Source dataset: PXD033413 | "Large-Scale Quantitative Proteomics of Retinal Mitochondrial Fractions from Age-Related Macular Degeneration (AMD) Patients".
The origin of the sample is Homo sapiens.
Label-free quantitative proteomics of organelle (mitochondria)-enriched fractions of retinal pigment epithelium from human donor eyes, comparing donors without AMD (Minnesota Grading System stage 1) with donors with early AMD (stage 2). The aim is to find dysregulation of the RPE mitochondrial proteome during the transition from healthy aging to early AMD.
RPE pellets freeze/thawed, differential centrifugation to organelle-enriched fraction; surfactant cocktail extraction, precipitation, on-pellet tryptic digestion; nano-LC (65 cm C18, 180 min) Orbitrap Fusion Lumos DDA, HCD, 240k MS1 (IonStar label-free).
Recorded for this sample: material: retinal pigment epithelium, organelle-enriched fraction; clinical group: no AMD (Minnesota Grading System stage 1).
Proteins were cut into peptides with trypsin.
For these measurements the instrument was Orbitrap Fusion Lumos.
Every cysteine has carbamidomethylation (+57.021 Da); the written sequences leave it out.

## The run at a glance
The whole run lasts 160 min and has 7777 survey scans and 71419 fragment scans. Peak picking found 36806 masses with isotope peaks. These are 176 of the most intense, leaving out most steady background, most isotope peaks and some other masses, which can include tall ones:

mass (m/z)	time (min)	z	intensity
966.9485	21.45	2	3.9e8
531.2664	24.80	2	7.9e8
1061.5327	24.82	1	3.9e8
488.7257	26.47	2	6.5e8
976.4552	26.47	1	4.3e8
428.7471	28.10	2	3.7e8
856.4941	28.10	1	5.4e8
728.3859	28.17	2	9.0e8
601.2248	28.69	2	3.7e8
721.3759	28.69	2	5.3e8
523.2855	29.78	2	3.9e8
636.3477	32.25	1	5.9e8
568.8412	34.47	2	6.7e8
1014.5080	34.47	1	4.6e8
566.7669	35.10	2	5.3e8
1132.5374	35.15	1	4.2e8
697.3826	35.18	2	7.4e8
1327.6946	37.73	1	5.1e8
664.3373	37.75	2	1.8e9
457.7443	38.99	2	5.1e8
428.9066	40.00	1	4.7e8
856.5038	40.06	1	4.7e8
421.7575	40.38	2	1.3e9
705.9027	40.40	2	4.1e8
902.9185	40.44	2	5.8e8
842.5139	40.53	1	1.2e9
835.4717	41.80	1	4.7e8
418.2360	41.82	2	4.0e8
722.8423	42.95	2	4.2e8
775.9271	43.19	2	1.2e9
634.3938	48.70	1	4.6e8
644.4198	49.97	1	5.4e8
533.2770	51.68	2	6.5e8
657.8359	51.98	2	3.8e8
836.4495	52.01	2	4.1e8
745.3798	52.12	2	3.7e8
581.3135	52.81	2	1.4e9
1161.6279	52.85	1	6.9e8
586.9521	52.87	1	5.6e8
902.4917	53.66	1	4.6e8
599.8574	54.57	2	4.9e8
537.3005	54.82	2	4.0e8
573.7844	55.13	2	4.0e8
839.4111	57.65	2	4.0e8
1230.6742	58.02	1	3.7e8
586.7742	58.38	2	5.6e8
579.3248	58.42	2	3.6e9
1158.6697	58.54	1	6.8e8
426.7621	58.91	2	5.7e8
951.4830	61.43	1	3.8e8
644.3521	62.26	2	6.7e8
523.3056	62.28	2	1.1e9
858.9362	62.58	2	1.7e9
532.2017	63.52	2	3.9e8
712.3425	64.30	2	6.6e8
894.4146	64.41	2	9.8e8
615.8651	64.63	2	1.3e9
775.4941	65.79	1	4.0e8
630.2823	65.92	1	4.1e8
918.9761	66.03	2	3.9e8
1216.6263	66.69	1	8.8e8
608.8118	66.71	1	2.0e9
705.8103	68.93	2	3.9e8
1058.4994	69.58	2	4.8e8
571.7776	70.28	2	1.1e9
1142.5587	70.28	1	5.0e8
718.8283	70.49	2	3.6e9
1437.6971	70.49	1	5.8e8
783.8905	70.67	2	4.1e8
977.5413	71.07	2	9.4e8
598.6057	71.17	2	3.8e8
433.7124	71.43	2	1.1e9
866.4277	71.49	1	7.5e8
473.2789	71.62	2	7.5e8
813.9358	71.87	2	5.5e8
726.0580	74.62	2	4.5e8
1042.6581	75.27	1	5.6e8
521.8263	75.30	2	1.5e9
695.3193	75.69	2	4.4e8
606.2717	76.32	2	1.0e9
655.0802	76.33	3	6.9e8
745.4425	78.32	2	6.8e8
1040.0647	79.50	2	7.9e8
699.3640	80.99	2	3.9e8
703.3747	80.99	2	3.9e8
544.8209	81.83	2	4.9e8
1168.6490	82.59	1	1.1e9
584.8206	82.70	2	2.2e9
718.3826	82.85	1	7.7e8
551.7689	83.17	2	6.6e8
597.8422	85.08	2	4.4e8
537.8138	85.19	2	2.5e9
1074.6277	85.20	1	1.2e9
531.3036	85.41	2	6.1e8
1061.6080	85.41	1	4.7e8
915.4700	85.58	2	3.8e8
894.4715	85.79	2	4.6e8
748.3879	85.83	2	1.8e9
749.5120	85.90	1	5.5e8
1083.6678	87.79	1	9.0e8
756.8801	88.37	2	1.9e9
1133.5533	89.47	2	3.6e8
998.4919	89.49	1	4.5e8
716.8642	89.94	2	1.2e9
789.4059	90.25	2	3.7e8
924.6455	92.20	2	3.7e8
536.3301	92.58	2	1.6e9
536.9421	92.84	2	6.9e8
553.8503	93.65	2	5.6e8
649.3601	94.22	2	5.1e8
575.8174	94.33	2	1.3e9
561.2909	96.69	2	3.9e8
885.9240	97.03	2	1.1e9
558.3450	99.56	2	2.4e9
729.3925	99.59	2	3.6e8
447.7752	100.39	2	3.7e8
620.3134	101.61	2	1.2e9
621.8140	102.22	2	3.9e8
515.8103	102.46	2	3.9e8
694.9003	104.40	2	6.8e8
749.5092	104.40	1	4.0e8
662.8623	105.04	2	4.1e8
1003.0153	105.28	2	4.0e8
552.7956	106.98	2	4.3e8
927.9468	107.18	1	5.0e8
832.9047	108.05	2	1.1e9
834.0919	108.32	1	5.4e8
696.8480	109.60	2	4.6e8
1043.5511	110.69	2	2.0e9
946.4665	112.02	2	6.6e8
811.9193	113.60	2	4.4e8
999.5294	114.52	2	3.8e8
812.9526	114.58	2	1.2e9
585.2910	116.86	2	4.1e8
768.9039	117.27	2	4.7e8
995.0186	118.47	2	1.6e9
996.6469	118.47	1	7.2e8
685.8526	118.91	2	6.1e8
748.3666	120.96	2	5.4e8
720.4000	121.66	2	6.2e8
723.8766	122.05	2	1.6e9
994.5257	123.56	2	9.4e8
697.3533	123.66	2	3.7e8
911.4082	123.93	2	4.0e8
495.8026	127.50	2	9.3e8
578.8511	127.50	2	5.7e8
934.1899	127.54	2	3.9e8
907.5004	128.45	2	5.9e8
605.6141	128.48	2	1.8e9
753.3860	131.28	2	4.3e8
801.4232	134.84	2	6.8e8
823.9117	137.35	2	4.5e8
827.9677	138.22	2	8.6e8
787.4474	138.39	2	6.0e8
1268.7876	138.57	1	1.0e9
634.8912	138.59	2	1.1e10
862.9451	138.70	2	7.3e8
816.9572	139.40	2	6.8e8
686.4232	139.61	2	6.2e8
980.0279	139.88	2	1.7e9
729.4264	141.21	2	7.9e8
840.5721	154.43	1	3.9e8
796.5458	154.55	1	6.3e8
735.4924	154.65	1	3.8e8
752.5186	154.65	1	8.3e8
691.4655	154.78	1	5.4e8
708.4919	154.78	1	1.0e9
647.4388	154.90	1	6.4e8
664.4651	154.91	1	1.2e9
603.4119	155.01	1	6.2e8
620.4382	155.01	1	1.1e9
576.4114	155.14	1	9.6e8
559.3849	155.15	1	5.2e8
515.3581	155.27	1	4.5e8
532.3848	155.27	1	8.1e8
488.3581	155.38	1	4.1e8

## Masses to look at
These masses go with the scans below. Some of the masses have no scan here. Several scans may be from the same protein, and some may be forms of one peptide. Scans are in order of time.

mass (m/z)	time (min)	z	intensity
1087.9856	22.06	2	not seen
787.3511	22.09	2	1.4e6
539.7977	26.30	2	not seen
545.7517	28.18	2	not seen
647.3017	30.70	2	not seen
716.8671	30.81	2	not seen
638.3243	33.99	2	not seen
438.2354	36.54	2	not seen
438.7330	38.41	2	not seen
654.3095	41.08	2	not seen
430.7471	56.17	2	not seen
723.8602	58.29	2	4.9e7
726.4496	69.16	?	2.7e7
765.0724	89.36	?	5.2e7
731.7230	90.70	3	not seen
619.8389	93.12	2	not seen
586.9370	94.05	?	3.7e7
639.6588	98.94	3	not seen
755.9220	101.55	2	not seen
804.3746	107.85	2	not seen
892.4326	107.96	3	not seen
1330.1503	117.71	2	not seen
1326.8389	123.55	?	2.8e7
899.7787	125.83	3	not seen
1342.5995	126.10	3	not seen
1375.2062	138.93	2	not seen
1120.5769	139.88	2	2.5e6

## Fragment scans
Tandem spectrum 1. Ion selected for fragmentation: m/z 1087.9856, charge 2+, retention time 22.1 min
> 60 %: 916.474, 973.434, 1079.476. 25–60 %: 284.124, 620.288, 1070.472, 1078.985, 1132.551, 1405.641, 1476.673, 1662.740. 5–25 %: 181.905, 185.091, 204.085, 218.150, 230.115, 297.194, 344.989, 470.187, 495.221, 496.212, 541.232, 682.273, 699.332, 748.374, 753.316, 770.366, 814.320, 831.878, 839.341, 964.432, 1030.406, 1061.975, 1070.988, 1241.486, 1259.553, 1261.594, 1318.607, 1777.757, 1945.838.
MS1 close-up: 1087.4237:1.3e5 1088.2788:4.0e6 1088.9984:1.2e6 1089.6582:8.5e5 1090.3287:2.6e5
Shortlist: {"QTPADGEASGESEPAKGSEEAK": "near certain"}
Marked peaks: 973.434 -> y20++; 1079.476 -> precursor-NH3++; 916.474 -> y9; 1078.985 -> precursor-H2O++; 1405.641 -> y14; 620.288 -> y6; 1662.740 -> y17; 284.124 -> PAD internal; 1476.673 -> y15; 1132.551 -> y11; 1318.607 -> y13; 964.432 -> y20-H2O++; 470.187 -> PADGE internal; 831.878 -> y17++; 495.221 -> b5-H2O; 1945.838 -> y20; 1777.757 -> y18; 748.374 -> y7; 230.115 -> b2; 682.273 -> b7-NH3; 218.150 -> y2; 1241.486 -> b13-H2O; 1261.594 -> y12; 496.212 -> b5-NH3; 753.316 -> b8-NH3; 839.341 -> b9-H2O; 297.194 -> PAK internal

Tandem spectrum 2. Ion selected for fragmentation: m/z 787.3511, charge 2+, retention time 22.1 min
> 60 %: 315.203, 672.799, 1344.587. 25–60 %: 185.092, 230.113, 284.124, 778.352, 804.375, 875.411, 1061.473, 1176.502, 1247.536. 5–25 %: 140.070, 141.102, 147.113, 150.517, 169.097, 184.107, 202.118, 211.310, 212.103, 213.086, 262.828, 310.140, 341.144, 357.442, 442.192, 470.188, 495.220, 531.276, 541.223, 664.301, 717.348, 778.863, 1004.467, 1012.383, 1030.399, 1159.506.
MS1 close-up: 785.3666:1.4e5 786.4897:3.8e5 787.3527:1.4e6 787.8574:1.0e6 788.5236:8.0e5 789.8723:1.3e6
Relative to scan 1, this peptide measures about 601.27 Da lighter. Recurring here: scan 1's b2. Shifted by that mass: scan 1's y9 to 315.203 (y3 here), y11 to 531.276 (y5 here), y13 to 717.348 (y7 here), y14 to 804.375 (y8 here), y15 to 875.411 (y9 here).
Shortlist: {"QTPADGEASGESEPAK": "near certain"}
Marked peaks: 1344.587 -> y14; 315.203 -> y3; 672.799 -> y14++; 1061.473 -> y11; 1176.502 -> y12; 875.411 -> y9; 284.124 -> PAD internal; 804.375 -> y8; 778.352 -> precursor-H2O++; 1247.536 -> y13; 230.113 -> b2; 212.103 -> b2-H2O; 202.118 -> a2; 470.188 -> PADGE internal; 717.348 -> y7; 169.097 -> PA internal; 541.223 -> PADGEA internal; 147.113 -> y1; 141.102 -> PA-CO internal; 341.144 -> PADG internal; 531.276 -> y5; 495.220 -> b5-H2O; 213.086 -> b2-NH3; 310.140 -> b3-NH3

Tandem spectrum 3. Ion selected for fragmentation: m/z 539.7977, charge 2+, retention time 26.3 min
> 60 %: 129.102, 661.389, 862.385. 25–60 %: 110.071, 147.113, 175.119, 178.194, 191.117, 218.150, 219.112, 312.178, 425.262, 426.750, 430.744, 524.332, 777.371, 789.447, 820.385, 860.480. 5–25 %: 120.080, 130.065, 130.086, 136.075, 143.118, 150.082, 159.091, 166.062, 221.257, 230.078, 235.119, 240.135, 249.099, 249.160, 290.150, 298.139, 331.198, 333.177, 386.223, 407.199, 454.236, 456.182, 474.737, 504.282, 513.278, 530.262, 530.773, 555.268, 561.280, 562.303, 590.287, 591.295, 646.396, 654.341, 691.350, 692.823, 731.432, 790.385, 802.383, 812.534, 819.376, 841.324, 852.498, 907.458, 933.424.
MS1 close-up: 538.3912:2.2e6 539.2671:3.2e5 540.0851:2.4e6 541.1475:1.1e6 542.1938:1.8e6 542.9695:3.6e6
Shortlist: {"AFAQHVLHR": "near certain"}
Marked peaks: 661.389 -> y5; 175.119 -> y1; 191.117 -> a2; 425.262 -> y3; 860.480 -> y7; 524.332 -> y4; 110.071 -> imm(H); 219.112 -> b2; 430.744 -> y7++; 312.178 -> y2; 789.447 -> y6; 120.080 -> imm(F); 654.341 -> b6; 504.282 -> y8++; 290.150 -> b3; 331.198 -> y5++; 555.268 -> b5

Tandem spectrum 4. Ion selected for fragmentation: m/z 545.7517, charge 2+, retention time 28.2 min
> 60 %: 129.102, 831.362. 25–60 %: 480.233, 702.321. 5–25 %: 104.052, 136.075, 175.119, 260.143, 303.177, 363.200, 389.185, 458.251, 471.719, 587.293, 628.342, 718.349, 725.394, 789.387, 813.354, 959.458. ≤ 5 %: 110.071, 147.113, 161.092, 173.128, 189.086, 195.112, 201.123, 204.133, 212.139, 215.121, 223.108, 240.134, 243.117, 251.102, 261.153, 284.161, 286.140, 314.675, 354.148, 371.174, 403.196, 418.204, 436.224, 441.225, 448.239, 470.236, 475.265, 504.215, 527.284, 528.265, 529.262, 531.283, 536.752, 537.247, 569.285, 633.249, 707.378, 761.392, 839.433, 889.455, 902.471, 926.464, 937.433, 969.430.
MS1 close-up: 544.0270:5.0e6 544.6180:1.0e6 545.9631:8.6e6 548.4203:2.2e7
Shortlist: {"MKEDEPWR": "near certain"}
Marked peaks: 831.362 -> y6; 702.321 -> y5; 480.233 -> y7++; 587.293 -> y4; 458.251 -> y3; 959.458 -> y7; 260.143 -> b2; 104.052 -> imm(M); 175.119 -> y1; 389.185 -> b3; 813.354 -> y6-H2O; 471.719 -> y7-NH3++; 441.225 -> y3-NH3; 504.215 -> b4; 569.285 -> y4-H2O; 243.117 -> b2-NH3; 536.752 -> precursor-H2O++; 633.249 -> b5; 371.174 -> b3-H2O
Further peaks fit a co-eluting peptide: TSLATFHEGK (2+, m/z 545.78): 147.113 -> y1; 189.086 -> b2; 204.133 -> y2; 470.236 -> y4; 718.349 -> y6; 789.387 -> y7; 902.471 -> y8

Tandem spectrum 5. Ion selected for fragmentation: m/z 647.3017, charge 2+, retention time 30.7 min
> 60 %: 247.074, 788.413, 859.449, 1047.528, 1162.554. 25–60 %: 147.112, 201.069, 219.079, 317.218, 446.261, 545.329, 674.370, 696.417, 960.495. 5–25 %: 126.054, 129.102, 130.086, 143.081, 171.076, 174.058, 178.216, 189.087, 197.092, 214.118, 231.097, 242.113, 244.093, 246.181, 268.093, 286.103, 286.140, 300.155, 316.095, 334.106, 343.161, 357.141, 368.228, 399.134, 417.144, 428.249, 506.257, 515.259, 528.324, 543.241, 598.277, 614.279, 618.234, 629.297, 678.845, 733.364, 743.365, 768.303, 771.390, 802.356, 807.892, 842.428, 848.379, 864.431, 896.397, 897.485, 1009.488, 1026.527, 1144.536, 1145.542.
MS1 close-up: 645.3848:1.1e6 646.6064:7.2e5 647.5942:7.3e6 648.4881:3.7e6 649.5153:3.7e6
Shortlist: {"MDSTANEVEAVK": "near certain"}
Marked peaks: 247.074 -> b2; 859.449 -> y8; 1047.528 -> y10; 788.413 -> y7; 1162.554 -> y11; 960.495 -> y9; 219.079 -> a2; 147.112 -> y1; 446.261 -> y4; 545.329 -> y5; 317.218 -> y3; 674.370 -> y6; 334.106 -> b3; 130.086 -> y1-NH3; 129.102 -> y1-H2O; 316.095 -> b3-H2O; 417.144 -> b4-H2O; 171.076 -> ST-H2O internal; 189.087 -> ST internal; 244.093 -> NE internal; 246.181 -> y2; 1145.542 -> y11-H2O M+1; 1144.536 -> y11-H2O; 300.155 -> VEA internal; 842.428 -> y8-NH3; 515.259 -> y10-H2O++; 428.249 -> y4-H2O; 771.390 -> y7-NH3; 343.161 -> NEV internal

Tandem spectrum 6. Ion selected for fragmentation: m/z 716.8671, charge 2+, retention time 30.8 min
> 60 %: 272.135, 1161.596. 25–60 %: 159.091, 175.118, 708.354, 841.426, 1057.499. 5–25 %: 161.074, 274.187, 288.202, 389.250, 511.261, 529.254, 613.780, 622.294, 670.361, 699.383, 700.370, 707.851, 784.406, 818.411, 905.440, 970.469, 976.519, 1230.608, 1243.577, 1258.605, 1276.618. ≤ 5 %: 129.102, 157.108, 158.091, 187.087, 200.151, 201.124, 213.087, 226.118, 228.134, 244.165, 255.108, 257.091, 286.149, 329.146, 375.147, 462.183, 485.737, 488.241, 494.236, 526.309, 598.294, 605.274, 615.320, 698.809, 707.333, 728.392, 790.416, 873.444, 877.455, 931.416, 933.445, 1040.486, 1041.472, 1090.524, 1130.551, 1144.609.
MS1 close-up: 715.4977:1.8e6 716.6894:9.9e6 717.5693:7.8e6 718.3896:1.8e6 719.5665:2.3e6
Shortlist: {"RN(deam)ANTFISPQQR": "near certain"}
Marked peaks: 272.135 -> b2; 1161.596 -> y10; 175.118 -> y1; 708.354 -> precursor-NH3++; 707.851 -> precursor-H2O++; 1276.618 -> y11; 1258.605 -> b11; 818.411 -> b7; 905.440 -> b8; 511.261 -> y4-NH3; 1230.608 -> a11; 976.519 -> y8; 1130.551 -> b10; 790.416 -> a7; 598.294 -> y5-NH3; 255.108 -> b2-NH3; 615.320 -> y5; 157.108 -> y1-H2O; 201.124 -> IS internal; 226.118 -> PQ internal; 158.091 -> y1-NH3; 286.149 -> y2-NH3; 728.392 -> y6

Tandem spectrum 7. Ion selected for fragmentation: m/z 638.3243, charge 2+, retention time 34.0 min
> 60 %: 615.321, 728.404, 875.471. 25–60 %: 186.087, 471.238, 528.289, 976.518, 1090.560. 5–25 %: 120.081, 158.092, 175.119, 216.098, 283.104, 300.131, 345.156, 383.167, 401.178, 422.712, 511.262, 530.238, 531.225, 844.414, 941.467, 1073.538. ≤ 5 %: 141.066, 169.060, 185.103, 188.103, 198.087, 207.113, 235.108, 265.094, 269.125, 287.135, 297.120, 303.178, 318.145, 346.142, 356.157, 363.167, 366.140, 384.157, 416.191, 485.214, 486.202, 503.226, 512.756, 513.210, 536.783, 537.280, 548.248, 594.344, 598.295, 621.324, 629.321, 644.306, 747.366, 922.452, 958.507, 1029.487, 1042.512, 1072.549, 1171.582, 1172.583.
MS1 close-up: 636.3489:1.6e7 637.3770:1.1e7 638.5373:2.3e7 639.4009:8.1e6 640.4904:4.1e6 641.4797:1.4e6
Against scan 6, the neutral mass is about 157.09 Da lighter. Recurring here: scan 6's y1, y5, y6 and y8.
Shortlist: {"NANTFISPQQR": "near certain"}
Marked peaks: 615.321 -> y5; 728.404 -> y6; 875.471 -> y7; 976.518 -> y8; 528.289 -> y4; 1090.560 -> y9; 186.087 -> b2; 158.092 -> a2; 383.167 -> b4-H2O; 216.098 -> NT internal; 401.178 -> b4; 1073.538 -> y9-NH3; 175.119 -> y1; 300.131 -> b3; 530.238 -> b5-H2O; 511.262 -> y4-NH3; 120.081 -> imm(F); 345.156 -> NTF-H2O internal; 283.104 -> b3-NH3; 531.225 -> b5-NH3; 1072.549 -> y9-H2O; 598.295 -> y5-NH3; 169.060 -> b2-NH3; 958.507 -> y8-H2O; 188.103 -> NT-CO internal; 198.087 -> NT-H2O internal; 548.248 -> b5; 644.306 -> b6-NH3; 363.167 -> NTF internal; 303.178 -> y2; 269.125 -> ANT-H2O internal; 287.135 -> ANT internal; 536.783 -> y9-H2O++; 629.321 -> precursor-H2O++

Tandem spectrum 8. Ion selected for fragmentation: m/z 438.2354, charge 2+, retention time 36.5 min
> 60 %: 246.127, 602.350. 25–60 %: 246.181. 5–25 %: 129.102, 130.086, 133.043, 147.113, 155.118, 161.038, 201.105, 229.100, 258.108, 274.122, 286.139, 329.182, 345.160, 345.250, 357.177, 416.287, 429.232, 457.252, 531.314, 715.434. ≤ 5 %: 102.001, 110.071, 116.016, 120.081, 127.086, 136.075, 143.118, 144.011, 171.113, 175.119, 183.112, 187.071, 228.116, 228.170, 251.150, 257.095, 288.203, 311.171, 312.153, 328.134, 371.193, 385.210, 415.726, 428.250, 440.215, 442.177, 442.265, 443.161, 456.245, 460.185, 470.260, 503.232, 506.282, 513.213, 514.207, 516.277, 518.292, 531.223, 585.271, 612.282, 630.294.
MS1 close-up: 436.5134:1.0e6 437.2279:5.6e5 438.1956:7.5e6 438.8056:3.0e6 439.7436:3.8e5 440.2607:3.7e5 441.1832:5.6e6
Shortlist: {"CLADAVVK": "near certain"}
Marked peaks: 246.127 -> a2; 602.350 -> y6; 246.181 -> y2; 357.177 -> ADAV internal; 133.043 -> a1; 147.113 -> y1; 258.108 -> ADA internal; 129.102 -> y1-H2O; 416.287 -> y4; 531.314 -> y5; 715.434 -> y7; 130.086 -> y1-NH3; 274.122 -> b2; 286.139 -> DAV internal; 429.232 -> precursor-H2O++; 345.160 -> b3; 345.250 -> y3; 531.223 -> b5; 513.213 -> b5-H2O; 228.170 -> y2-H2O; 371.193 -> LADA internal; 460.185 -> b4; 187.071 -> AD internal; 612.282 -> b6-H2O; 385.210 -> DAVV internal; 442.177 -> b4-H2O; 143.118 -> AV-CO internal; 171.113 -> AV internal; 503.232 -> a5; 630.294 -> b6

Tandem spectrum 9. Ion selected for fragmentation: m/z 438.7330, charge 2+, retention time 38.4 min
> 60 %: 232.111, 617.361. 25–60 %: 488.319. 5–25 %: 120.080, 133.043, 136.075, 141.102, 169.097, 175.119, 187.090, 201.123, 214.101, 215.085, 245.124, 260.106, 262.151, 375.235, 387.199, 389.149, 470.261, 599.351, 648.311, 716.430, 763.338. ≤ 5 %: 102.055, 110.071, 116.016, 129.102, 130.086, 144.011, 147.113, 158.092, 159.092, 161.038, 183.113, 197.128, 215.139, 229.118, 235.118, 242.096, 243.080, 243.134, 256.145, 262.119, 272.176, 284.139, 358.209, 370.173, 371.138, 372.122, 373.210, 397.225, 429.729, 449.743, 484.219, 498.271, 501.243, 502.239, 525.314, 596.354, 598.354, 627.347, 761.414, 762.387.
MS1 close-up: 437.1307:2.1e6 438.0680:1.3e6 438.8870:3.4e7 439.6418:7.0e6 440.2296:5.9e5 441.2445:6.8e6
Shortlist: {"CVEILSR": "near certain"}
Marked peaks: 617.361 -> y5; 232.111 -> a2; 488.319 -> y4; 375.235 -> y3; 599.351 -> y5-H2O; 260.106 -> b2; 133.043 -> a1; 175.119 -> y1; 716.430 -> y6; 262.151 -> y2; 389.149 -> b3; 201.123 -> LS internal; 245.124 -> y2-NH3; 429.729 -> precursor-H2O++; 229.118 -> VE internal; 358.209 -> y3-NH3; 243.134 -> EI internal; 183.113 -> LS-H2O internal; 215.139 -> EI-CO internal; 102.055 -> imm(E); 158.092 -> y1-NH3; 371.138 -> b3-H2O; 484.219 -> b4-H2O; 242.096 -> b2-H2O

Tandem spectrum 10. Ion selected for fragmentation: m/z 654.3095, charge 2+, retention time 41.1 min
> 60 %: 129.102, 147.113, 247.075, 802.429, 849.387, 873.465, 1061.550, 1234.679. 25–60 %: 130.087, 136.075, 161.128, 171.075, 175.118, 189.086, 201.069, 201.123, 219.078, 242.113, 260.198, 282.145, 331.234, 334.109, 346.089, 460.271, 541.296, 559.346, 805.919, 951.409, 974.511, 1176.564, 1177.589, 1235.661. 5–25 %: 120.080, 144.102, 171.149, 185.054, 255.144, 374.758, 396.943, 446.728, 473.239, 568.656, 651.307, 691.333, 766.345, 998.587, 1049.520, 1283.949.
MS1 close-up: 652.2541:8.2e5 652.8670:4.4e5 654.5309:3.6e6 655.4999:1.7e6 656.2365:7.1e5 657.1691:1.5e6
Shortlist: no reliable match

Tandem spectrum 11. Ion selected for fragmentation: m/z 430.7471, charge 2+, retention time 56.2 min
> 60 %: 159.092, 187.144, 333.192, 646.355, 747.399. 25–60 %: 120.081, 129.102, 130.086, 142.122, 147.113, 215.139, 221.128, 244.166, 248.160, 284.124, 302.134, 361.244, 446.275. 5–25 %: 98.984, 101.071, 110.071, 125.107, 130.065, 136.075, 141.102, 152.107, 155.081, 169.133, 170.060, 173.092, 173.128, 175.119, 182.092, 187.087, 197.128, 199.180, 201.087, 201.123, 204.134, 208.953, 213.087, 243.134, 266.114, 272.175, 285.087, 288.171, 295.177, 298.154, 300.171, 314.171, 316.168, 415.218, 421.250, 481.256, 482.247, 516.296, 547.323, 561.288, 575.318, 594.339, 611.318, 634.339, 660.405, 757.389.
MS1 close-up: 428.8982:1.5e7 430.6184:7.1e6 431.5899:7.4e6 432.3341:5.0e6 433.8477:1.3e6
Shortlist: {"LTAEIWK": "near certain"}
Marked peaks: 333.192 -> y2; 747.399 -> y6; 159.092 -> imm(W); 646.355 -> y5; 187.144 -> a2; 147.113 -> y1; 129.102 -> y1-H2O; 446.275 -> y3; 302.134 -> TAE internal; 215.139 -> b2; 130.086 -> y1-NH3; 284.124 -> TAE-H2O internal; 300.171 -> IW internal; 314.171 -> AEI internal; 575.318 -> y4; 415.218 -> b4; 155.081 -> TA-H2O internal; 197.128 -> b2-H2O; 272.175 -> IW-CO internal; 201.087 -> AE internal; 173.092 -> TA internal; 316.168 -> y2-NH3; 243.134 -> EI internal

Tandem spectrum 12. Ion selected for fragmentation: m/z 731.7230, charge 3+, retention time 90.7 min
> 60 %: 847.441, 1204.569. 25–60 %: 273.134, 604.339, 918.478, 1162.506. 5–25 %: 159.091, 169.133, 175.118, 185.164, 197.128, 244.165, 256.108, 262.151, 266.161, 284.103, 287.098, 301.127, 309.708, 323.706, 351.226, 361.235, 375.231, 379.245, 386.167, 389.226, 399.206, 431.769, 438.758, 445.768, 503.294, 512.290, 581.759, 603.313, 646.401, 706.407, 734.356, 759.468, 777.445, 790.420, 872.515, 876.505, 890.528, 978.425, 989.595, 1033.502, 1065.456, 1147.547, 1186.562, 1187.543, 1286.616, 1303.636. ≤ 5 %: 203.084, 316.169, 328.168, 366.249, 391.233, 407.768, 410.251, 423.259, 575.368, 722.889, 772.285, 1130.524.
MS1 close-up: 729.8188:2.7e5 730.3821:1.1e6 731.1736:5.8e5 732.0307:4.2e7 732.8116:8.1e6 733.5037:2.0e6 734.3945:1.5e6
Shortlist: {"HKIPVMALVGNDAGWTQISR": "near certain"}
Marked peaks: 1204.569 -> y11; 847.441 -> y7; 918.478 -> y8; 604.339 -> y5; 389.226 -> b7++; 1147.547 -> y10; 1303.636 -> y12; 375.231 -> y3; 1187.543 -> y11-NH3; 1033.502 -> y9; 445.768 -> b8++; 790.420 -> y6; 890.528 -> b8; 159.091 -> imm(W); 777.445 -> b7; 379.245 -> b3; 262.151 -> y2; 503.294 -> y4; 266.161 -> b2; 361.235 -> b3-H2O; 1286.616 -> y12-NH3; 512.290 -> PVMAL internal; 197.128 -> PV internal; 169.133 -> PV-CO internal; 1186.562 -> y11-H2O; 872.515 -> b8-H2O; 399.206 -> PVMA internal; 175.118 -> y1; 989.595 -> b9; 287.098 -> GND internal; 706.407 -> b6; 386.167 -> VGND internal; 575.368 -> b5; 1130.524 -> y10-NH3; 328.168 -> PVM internal; 203.084 -> MA internal; 316.169 -> MAL internal
Further peaks fit a co-eluting peptide: NWPSDEMPDFPK (2+, m/z 731.82): 244.165 -> y2; 301.127 -> b2; 391.233 -> y3; 603.313 -> y5; 734.356 -> y6; 978.425 -> y8; 1065.456 -> y9; 1162.506 -> y10

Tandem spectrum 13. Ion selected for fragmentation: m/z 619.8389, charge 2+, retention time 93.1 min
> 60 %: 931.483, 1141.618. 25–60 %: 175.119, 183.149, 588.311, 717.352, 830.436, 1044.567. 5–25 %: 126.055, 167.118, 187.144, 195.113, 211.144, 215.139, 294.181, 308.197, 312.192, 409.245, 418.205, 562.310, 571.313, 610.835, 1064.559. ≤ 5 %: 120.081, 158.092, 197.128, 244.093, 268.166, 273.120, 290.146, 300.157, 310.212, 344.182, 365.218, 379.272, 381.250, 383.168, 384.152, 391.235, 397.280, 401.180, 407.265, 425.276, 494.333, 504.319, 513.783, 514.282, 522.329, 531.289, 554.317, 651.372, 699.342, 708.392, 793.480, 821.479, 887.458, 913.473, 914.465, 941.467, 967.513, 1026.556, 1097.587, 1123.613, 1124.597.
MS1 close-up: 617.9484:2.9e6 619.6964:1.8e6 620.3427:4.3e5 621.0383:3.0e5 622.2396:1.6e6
Shortlist: {"PPLTLEGIQDR": "near certain"}
Marked peaks: 931.483 -> y8; 1141.618 -> y10; 1044.567 -> y9; 588.311 -> y5; 183.149 -> PL-CO internal; 717.352 -> y6; 830.436 -> y7; 175.119 -> y1; 211.144 -> PL internal; 571.313 -> y10++; 312.192 -> PLT internal; 562.310 -> y10-H2O++; 308.197 -> b3; 195.113 -> b2; 294.181 -> PLT-H2O internal; 409.245 -> b4; 215.139 -> LT internal; 167.118 -> a2; 610.835 -> precursor-H2O++; 187.144 -> LT-CO internal; 1064.559 -> b10; 418.205 -> y3; 913.473 -> y8-H2O; 699.342 -> y6-H2O; 651.372 -> b6; 401.180 -> y3-NH3; 391.235 -> b4-H2O; 1026.556 -> y9-H2O; 554.317 -> PLTLE internal; 821.479 -> b8; 708.392 -> b7; 531.289 -> y4; 158.092 -> y1-NH3; 494.333 -> a5; 914.465 -> y8-NH3; 290.146 -> y2; 425.276 -> PLTL internal; 1124.597 -> y10-NH3; 273.120 -> y2-NH3; 1123.613 -> y10-H2O; 514.282 -> y9-H2O++ M+1; 793.480 -> a8; 381.250 -> a4; 522.329 -> b5; 513.783 -> y9-H2O++; 197.128 -> LT-H2O internal; 504.319 -> b5-H2O; 244.093 -> QD internal; 300.157 -> LEG internal; 344.182 -> TLE internal

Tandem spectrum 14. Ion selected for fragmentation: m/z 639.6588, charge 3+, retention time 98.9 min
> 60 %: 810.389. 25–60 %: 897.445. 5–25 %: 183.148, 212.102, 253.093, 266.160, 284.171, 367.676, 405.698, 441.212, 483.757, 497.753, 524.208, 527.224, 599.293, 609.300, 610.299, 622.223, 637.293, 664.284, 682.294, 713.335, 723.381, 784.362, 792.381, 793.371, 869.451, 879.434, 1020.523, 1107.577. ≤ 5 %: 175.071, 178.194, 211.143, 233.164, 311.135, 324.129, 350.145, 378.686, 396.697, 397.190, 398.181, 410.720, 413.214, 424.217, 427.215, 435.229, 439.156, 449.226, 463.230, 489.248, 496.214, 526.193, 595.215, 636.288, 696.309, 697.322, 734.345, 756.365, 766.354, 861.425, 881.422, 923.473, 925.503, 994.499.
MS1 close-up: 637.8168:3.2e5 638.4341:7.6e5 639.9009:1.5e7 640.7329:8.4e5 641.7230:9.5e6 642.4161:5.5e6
Shortlist: not identified

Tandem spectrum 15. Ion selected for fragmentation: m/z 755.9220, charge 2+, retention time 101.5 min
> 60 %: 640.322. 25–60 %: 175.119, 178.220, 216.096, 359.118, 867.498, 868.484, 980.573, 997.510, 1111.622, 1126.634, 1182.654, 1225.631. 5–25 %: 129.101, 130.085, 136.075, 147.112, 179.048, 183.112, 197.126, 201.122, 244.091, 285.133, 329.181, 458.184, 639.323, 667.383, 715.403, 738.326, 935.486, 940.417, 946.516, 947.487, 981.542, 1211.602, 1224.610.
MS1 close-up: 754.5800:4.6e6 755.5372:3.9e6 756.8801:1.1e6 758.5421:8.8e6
Shortlist: {"TNIAMLTVLHEIR": "near certain"}
Marked peaks: 216.096 -> b2; 1182.654 -> y10; 1111.622 -> y9; 867.498 -> y7; 175.119 -> y1; 980.573 -> y8; 329.181 -> b3; 667.383 -> y5

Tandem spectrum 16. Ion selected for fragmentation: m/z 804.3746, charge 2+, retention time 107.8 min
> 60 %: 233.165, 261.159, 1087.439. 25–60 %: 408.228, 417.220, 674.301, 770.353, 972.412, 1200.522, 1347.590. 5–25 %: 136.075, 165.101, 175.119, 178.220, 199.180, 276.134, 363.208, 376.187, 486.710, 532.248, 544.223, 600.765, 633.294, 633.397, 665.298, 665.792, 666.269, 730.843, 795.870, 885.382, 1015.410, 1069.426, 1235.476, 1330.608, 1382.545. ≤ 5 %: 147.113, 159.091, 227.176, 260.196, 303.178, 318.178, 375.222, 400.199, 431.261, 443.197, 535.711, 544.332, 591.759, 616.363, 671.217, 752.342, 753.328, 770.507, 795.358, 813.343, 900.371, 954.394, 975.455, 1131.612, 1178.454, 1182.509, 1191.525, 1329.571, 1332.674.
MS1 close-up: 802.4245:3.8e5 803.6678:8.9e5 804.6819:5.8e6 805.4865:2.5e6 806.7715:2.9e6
Shortlist: {"FIFIDSDHTDNQR": "near certain"}
Marked peaks: 233.165 -> a2; 1087.439 -> y9; 261.159 -> b2; 770.353 -> y6; 1347.590 -> y11; 972.412 -> y8; 674.301 -> y11++; 1200.522 -> y10; 408.228 -> b3; 417.220 -> y3; 600.765 -> y10++; 633.294 -> y5; 544.223 -> y9++; 885.382 -> y7; 532.248 -> y4; 175.119 -> y1; 665.792 -> y11-NH3++; 665.298 -> y11-H2O++; 1069.426 -> y9-H2O; 376.187 -> FID internal; 486.710 -> y8++; 730.843 -> y12++; 1329.571 -> y11-H2O; 752.342 -> y6-H2O; 1182.509 -> y10-H2O; 591.759 -> y10-H2O++; 1191.525 -> b10; 975.455 -> b8; 303.178 -> y2; 753.328 -> y6-NH3; 535.711 -> y9-NH3++; 954.394 -> y8-H2O; 443.197 -> y7++

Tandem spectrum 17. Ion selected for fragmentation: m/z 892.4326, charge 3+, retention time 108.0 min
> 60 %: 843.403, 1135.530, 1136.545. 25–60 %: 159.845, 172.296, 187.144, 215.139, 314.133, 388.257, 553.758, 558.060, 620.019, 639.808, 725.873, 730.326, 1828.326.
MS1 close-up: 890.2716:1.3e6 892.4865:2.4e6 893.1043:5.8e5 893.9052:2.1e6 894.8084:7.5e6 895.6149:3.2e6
Shortlist: {"LTSDPTDIPVVCLESDNGNIM(ox)IQK": "toss-up"}
Marked peaks: 843.403 -> b8; 1135.530 -> y10; 215.139 -> b2; 388.257 -> y3; 314.133 -> DPT internal; 730.326 -> b7; 187.144 -> a2

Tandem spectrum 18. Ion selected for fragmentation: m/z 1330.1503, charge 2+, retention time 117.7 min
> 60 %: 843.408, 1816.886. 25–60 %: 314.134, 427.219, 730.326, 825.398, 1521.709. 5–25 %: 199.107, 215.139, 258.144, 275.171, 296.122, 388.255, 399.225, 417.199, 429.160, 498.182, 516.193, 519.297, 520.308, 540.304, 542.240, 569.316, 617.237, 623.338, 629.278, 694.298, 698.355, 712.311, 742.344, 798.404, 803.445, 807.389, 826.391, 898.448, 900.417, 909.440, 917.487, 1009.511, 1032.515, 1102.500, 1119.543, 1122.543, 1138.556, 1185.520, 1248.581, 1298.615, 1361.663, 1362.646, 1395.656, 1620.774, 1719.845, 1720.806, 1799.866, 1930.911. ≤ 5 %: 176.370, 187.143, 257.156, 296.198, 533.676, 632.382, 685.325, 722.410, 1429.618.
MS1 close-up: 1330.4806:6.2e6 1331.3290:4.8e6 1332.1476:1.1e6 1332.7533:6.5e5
Shortlist: {"LTSDPTDIPVVCLESDNGNIMIQK": "near certain"}
Marked peaks: 1816.886 -> y16; 843.408 -> b8; 314.134 -> DPT internal; 730.326 -> b7; 427.219 -> PTDI internal; 825.398 -> b8-H2O; 1521.709 -> y13; 917.487 -> y8; 1119.543 -> y10; 519.297 -> y4; 1620.774 -> y14; 1248.581 -> y11; 712.311 -> b7-H2O; 1298.615 -> b12; 803.445 -> y7; 1361.663 -> y12; 417.199 -> b4; 1799.866 -> y16-NH3; 296.122 -> DPT-H2O internal; 429.160 -> DPTD internal; 258.144 -> y2-NH3; 698.355 -> PVVCLE internal; 1032.515 -> y9; 1719.845 -> y15; 388.255 -> y3; 275.171 -> y2; 623.338 -> PTDIPV internal; 199.107 -> PT internal; 215.139 -> b2; 569.316 -> PVVCL internal; 632.382 -> y5; 187.143 -> a2; 296.198 -> PVV internal

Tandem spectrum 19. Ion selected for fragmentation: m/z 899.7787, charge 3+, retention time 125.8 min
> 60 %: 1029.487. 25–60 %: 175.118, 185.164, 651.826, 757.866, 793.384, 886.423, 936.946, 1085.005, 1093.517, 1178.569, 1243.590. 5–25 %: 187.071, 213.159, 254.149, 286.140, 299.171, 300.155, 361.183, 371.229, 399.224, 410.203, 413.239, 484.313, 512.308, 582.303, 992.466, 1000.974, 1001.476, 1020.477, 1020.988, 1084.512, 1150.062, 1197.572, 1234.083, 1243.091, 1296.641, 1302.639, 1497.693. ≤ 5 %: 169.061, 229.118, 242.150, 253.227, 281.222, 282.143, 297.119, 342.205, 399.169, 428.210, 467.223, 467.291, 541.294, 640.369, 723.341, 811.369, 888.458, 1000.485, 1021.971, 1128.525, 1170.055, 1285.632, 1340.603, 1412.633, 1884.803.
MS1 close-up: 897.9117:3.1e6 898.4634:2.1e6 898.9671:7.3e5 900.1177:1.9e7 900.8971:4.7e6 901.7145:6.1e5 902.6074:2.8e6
Shortlist: {"LVEGLQGQTWAPDWVEELREADR": "near certain"}
Marked peaks: 1029.487 -> y17++; 185.164 -> a2; 1243.590 -> y21++ M+1; 1093.517 -> y18++; 1085.005 -> y18-NH3++; 936.946 -> y15++; 793.384 -> y13++; 886.423 -> y14++; 757.866 -> y12++; 651.826 -> y10++; 175.118 -> y1; 1178.569 -> y20++; 1243.091 -> y21++; 213.159 -> b2; 399.224 -> b4; 1001.476 -> y16++ M+1; 300.155 -> EGL internal; 484.313 -> a5; 1302.639 -> y10; 1497.693 -> y12-NH3; 992.466 -> y16-NH3++; 1000.974 -> y16++; 1084.512 -> y18-H2O++; 286.140 -> VEG internal; 1234.083 -> y21-H2O++; 1150.062 -> y19++; 299.171 -> GLQ internal; 187.071 -> EG internal; 371.229 -> a4; 1020.477 -> y17-H2O++; 512.308 -> b5; 361.183 -> y3; 1170.055 -> y20-NH3++; 169.061 -> EG-H2O internal; 229.118 -> VE internal; 282.143 -> EGL-H2O internal; 640.369 -> b6; 399.169 -> PDW internal; 342.205 -> b3; 888.458 -> y7; 242.150 -> LQ internal

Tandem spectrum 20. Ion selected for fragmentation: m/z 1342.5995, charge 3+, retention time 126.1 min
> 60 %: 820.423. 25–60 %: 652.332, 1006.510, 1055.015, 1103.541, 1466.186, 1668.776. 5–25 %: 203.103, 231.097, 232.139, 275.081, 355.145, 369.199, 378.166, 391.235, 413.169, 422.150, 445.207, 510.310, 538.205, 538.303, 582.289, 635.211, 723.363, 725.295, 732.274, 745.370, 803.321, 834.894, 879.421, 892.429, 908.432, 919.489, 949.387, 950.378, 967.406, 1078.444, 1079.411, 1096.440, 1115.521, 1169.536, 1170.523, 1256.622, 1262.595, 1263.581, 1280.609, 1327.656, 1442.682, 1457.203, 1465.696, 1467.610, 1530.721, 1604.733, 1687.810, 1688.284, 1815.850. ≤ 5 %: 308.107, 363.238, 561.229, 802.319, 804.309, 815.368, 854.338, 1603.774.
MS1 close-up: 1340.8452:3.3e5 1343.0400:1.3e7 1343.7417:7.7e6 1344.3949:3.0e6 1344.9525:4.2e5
Shortlist: {"TEFCNPAFEPESGPPCPPPVFPEDASYSVPAPWHGR": "near certain"}
Marked peaks: 820.423 -> y7; 1103.541 -> y20++; 1466.186 -> y27++ M+1; 1668.776 -> y15; 1055.015 -> y19++; 1006.510 -> y9; 652.332 -> y5; 834.894 -> y15++; 1327.656 -> y12; 1096.440 -> b9; 1280.609 -> y23++; 231.097 -> b2; 1465.696 -> y27++; 538.303 -> PPPVF internal; 391.235 -> PPPV internal; 232.139 -> y2; 908.432 -> y16++; 967.406 -> b8; 378.166 -> b3; 919.489 -> y8; 445.207 -> PAFE internal; 1256.622 -> y11; 1079.411 -> b9-NH3; 369.199 -> y3; 422.150 -> FCN internal; 1815.850 -> y16; 203.103 -> a2; 635.211 -> b5-NH3; 732.274 -> b6-NH3; 538.205 -> b4; 1078.444 -> b9-H2O; 275.081 -> CN internal; 950.378 -> b8-NH3; 355.145 -> PPC internal; 413.169 -> PEDA internal; 949.387 -> b8-H2O; 723.363 -> y6; 1442.682 -> y13; 308.107 -> FC internal; 802.319 -> b7-H2O

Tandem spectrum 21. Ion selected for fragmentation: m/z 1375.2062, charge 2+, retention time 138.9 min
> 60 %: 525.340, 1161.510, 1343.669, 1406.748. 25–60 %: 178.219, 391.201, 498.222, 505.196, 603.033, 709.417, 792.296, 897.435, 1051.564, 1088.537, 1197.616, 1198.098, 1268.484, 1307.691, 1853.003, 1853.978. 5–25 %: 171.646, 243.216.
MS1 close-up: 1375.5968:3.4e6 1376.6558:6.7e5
Shortlist: {"LLEPHCFPLSLVPTEFCPSPPALK": "very likely"}
Marked peaks: 1343.669 -> y12; 1406.748 -> b12; 525.340 -> y5; 1853.003 -> y17; 897.435 -> b7; 709.417 -> y7; 1197.616 -> y21++; 1307.691 -> b11

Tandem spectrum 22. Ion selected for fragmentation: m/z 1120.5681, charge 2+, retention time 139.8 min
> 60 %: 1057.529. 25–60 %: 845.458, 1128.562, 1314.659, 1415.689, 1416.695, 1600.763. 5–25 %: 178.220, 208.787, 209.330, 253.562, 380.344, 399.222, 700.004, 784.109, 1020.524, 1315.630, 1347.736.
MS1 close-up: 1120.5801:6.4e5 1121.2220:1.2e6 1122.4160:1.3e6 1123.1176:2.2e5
Shortlist: {"LVEGLQGQTWAPDWVE(me)ELR": "long shot", "LVEGLQGQTWAPDWVEE(me)LR": "long shot", "LVEGLQGQTWAPDWVEELR(me)": "long shot"}
Marked peaks (top candidate): 1057.529 -> y8; 1128.562 -> y9; 1600.763 -> y13; 1314.659 -> y10; 1416.695 -> y11 M+1; 1415.689 -> y11; 845.458 -> y6; 399.222 -> b4

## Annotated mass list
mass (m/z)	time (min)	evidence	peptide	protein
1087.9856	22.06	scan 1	QTPADGEASGESEPAKGSEEAK	SLC12A2
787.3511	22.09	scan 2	QTPADGEASGESEPAK	SLC12A2
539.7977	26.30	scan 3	AFAQHVLHR	EOGT
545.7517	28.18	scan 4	MKEDEPWR	SLC12A2
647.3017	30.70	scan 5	MDSTANEVEAVK	P4HB
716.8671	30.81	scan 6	RN(deam)ANTFISPQQR	MGP
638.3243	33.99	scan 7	NANTFISPQQR	MGP
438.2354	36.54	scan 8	CLADAVVK	MICOS10
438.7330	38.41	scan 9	CVEILSR	ILVBL
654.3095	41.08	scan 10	unassigned	-
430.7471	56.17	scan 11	LTAEIWK	MYH14
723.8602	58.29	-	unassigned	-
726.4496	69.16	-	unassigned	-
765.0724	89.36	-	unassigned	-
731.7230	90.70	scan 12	HKIPVMALVGNDAGWTQISR	ILVBL
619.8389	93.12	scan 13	PPLTLEGIQDR	NDUFAB1
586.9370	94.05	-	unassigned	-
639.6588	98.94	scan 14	unassigned	-
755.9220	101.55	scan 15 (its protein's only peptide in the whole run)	TNIAMLTVLHEIR	ASCC3 (rests on one peptide)
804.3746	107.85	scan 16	FIFIDSDHTDNQR	P4HB
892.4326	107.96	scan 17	LTSDPTDIPVVCLESDNGNIM(ox)IQK (uncertain)	LAMTOR5, if the peptide is right
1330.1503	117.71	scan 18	LTSDPTDIPVVCLESDNGNIMIQK	LAMTOR5
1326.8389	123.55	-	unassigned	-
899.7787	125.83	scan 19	LVEGLQGQTWAPDWVEELREADR	ILVBL
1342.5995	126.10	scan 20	TEFCNPAFEPESGPPCPPPVFPEDASYSVPAPWHGR	MFRP
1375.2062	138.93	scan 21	LLEPHCFPLSLVPTEFCPSPPALK	C7
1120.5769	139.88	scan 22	LVEGLQGQTWAPDWVE(me)ELR (only a guess)	ILVBL, if the peptide is right

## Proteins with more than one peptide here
- Scans 1, 2 and 4: 3 peptides of Solute carrier family 12 member 2 (SLC12A2, P55011). These scans cover residues 115-136 and 1126-1133 of its 1212 residues.
- Scans 5 and 16: 2 peptides of Protein disulfide-isomerase (P4HB, P07237). These scans cover residues 288-300 and 425-436 of its 508 residues.
- Scans 6 and 7: 2 peptides of Matrix Gla protein (MGP, P08493). These scans cover residues 38-49 of its 103 residues.
- Scans 9, 12 and 19: 3 peptides of 2-hydroxyacyl-CoA lyase 2 (ILVBL, A1L0T0). These scans cover residues 276-282, 405-427 and 537-556 of its 632 residues. Scan 22 may belong here too.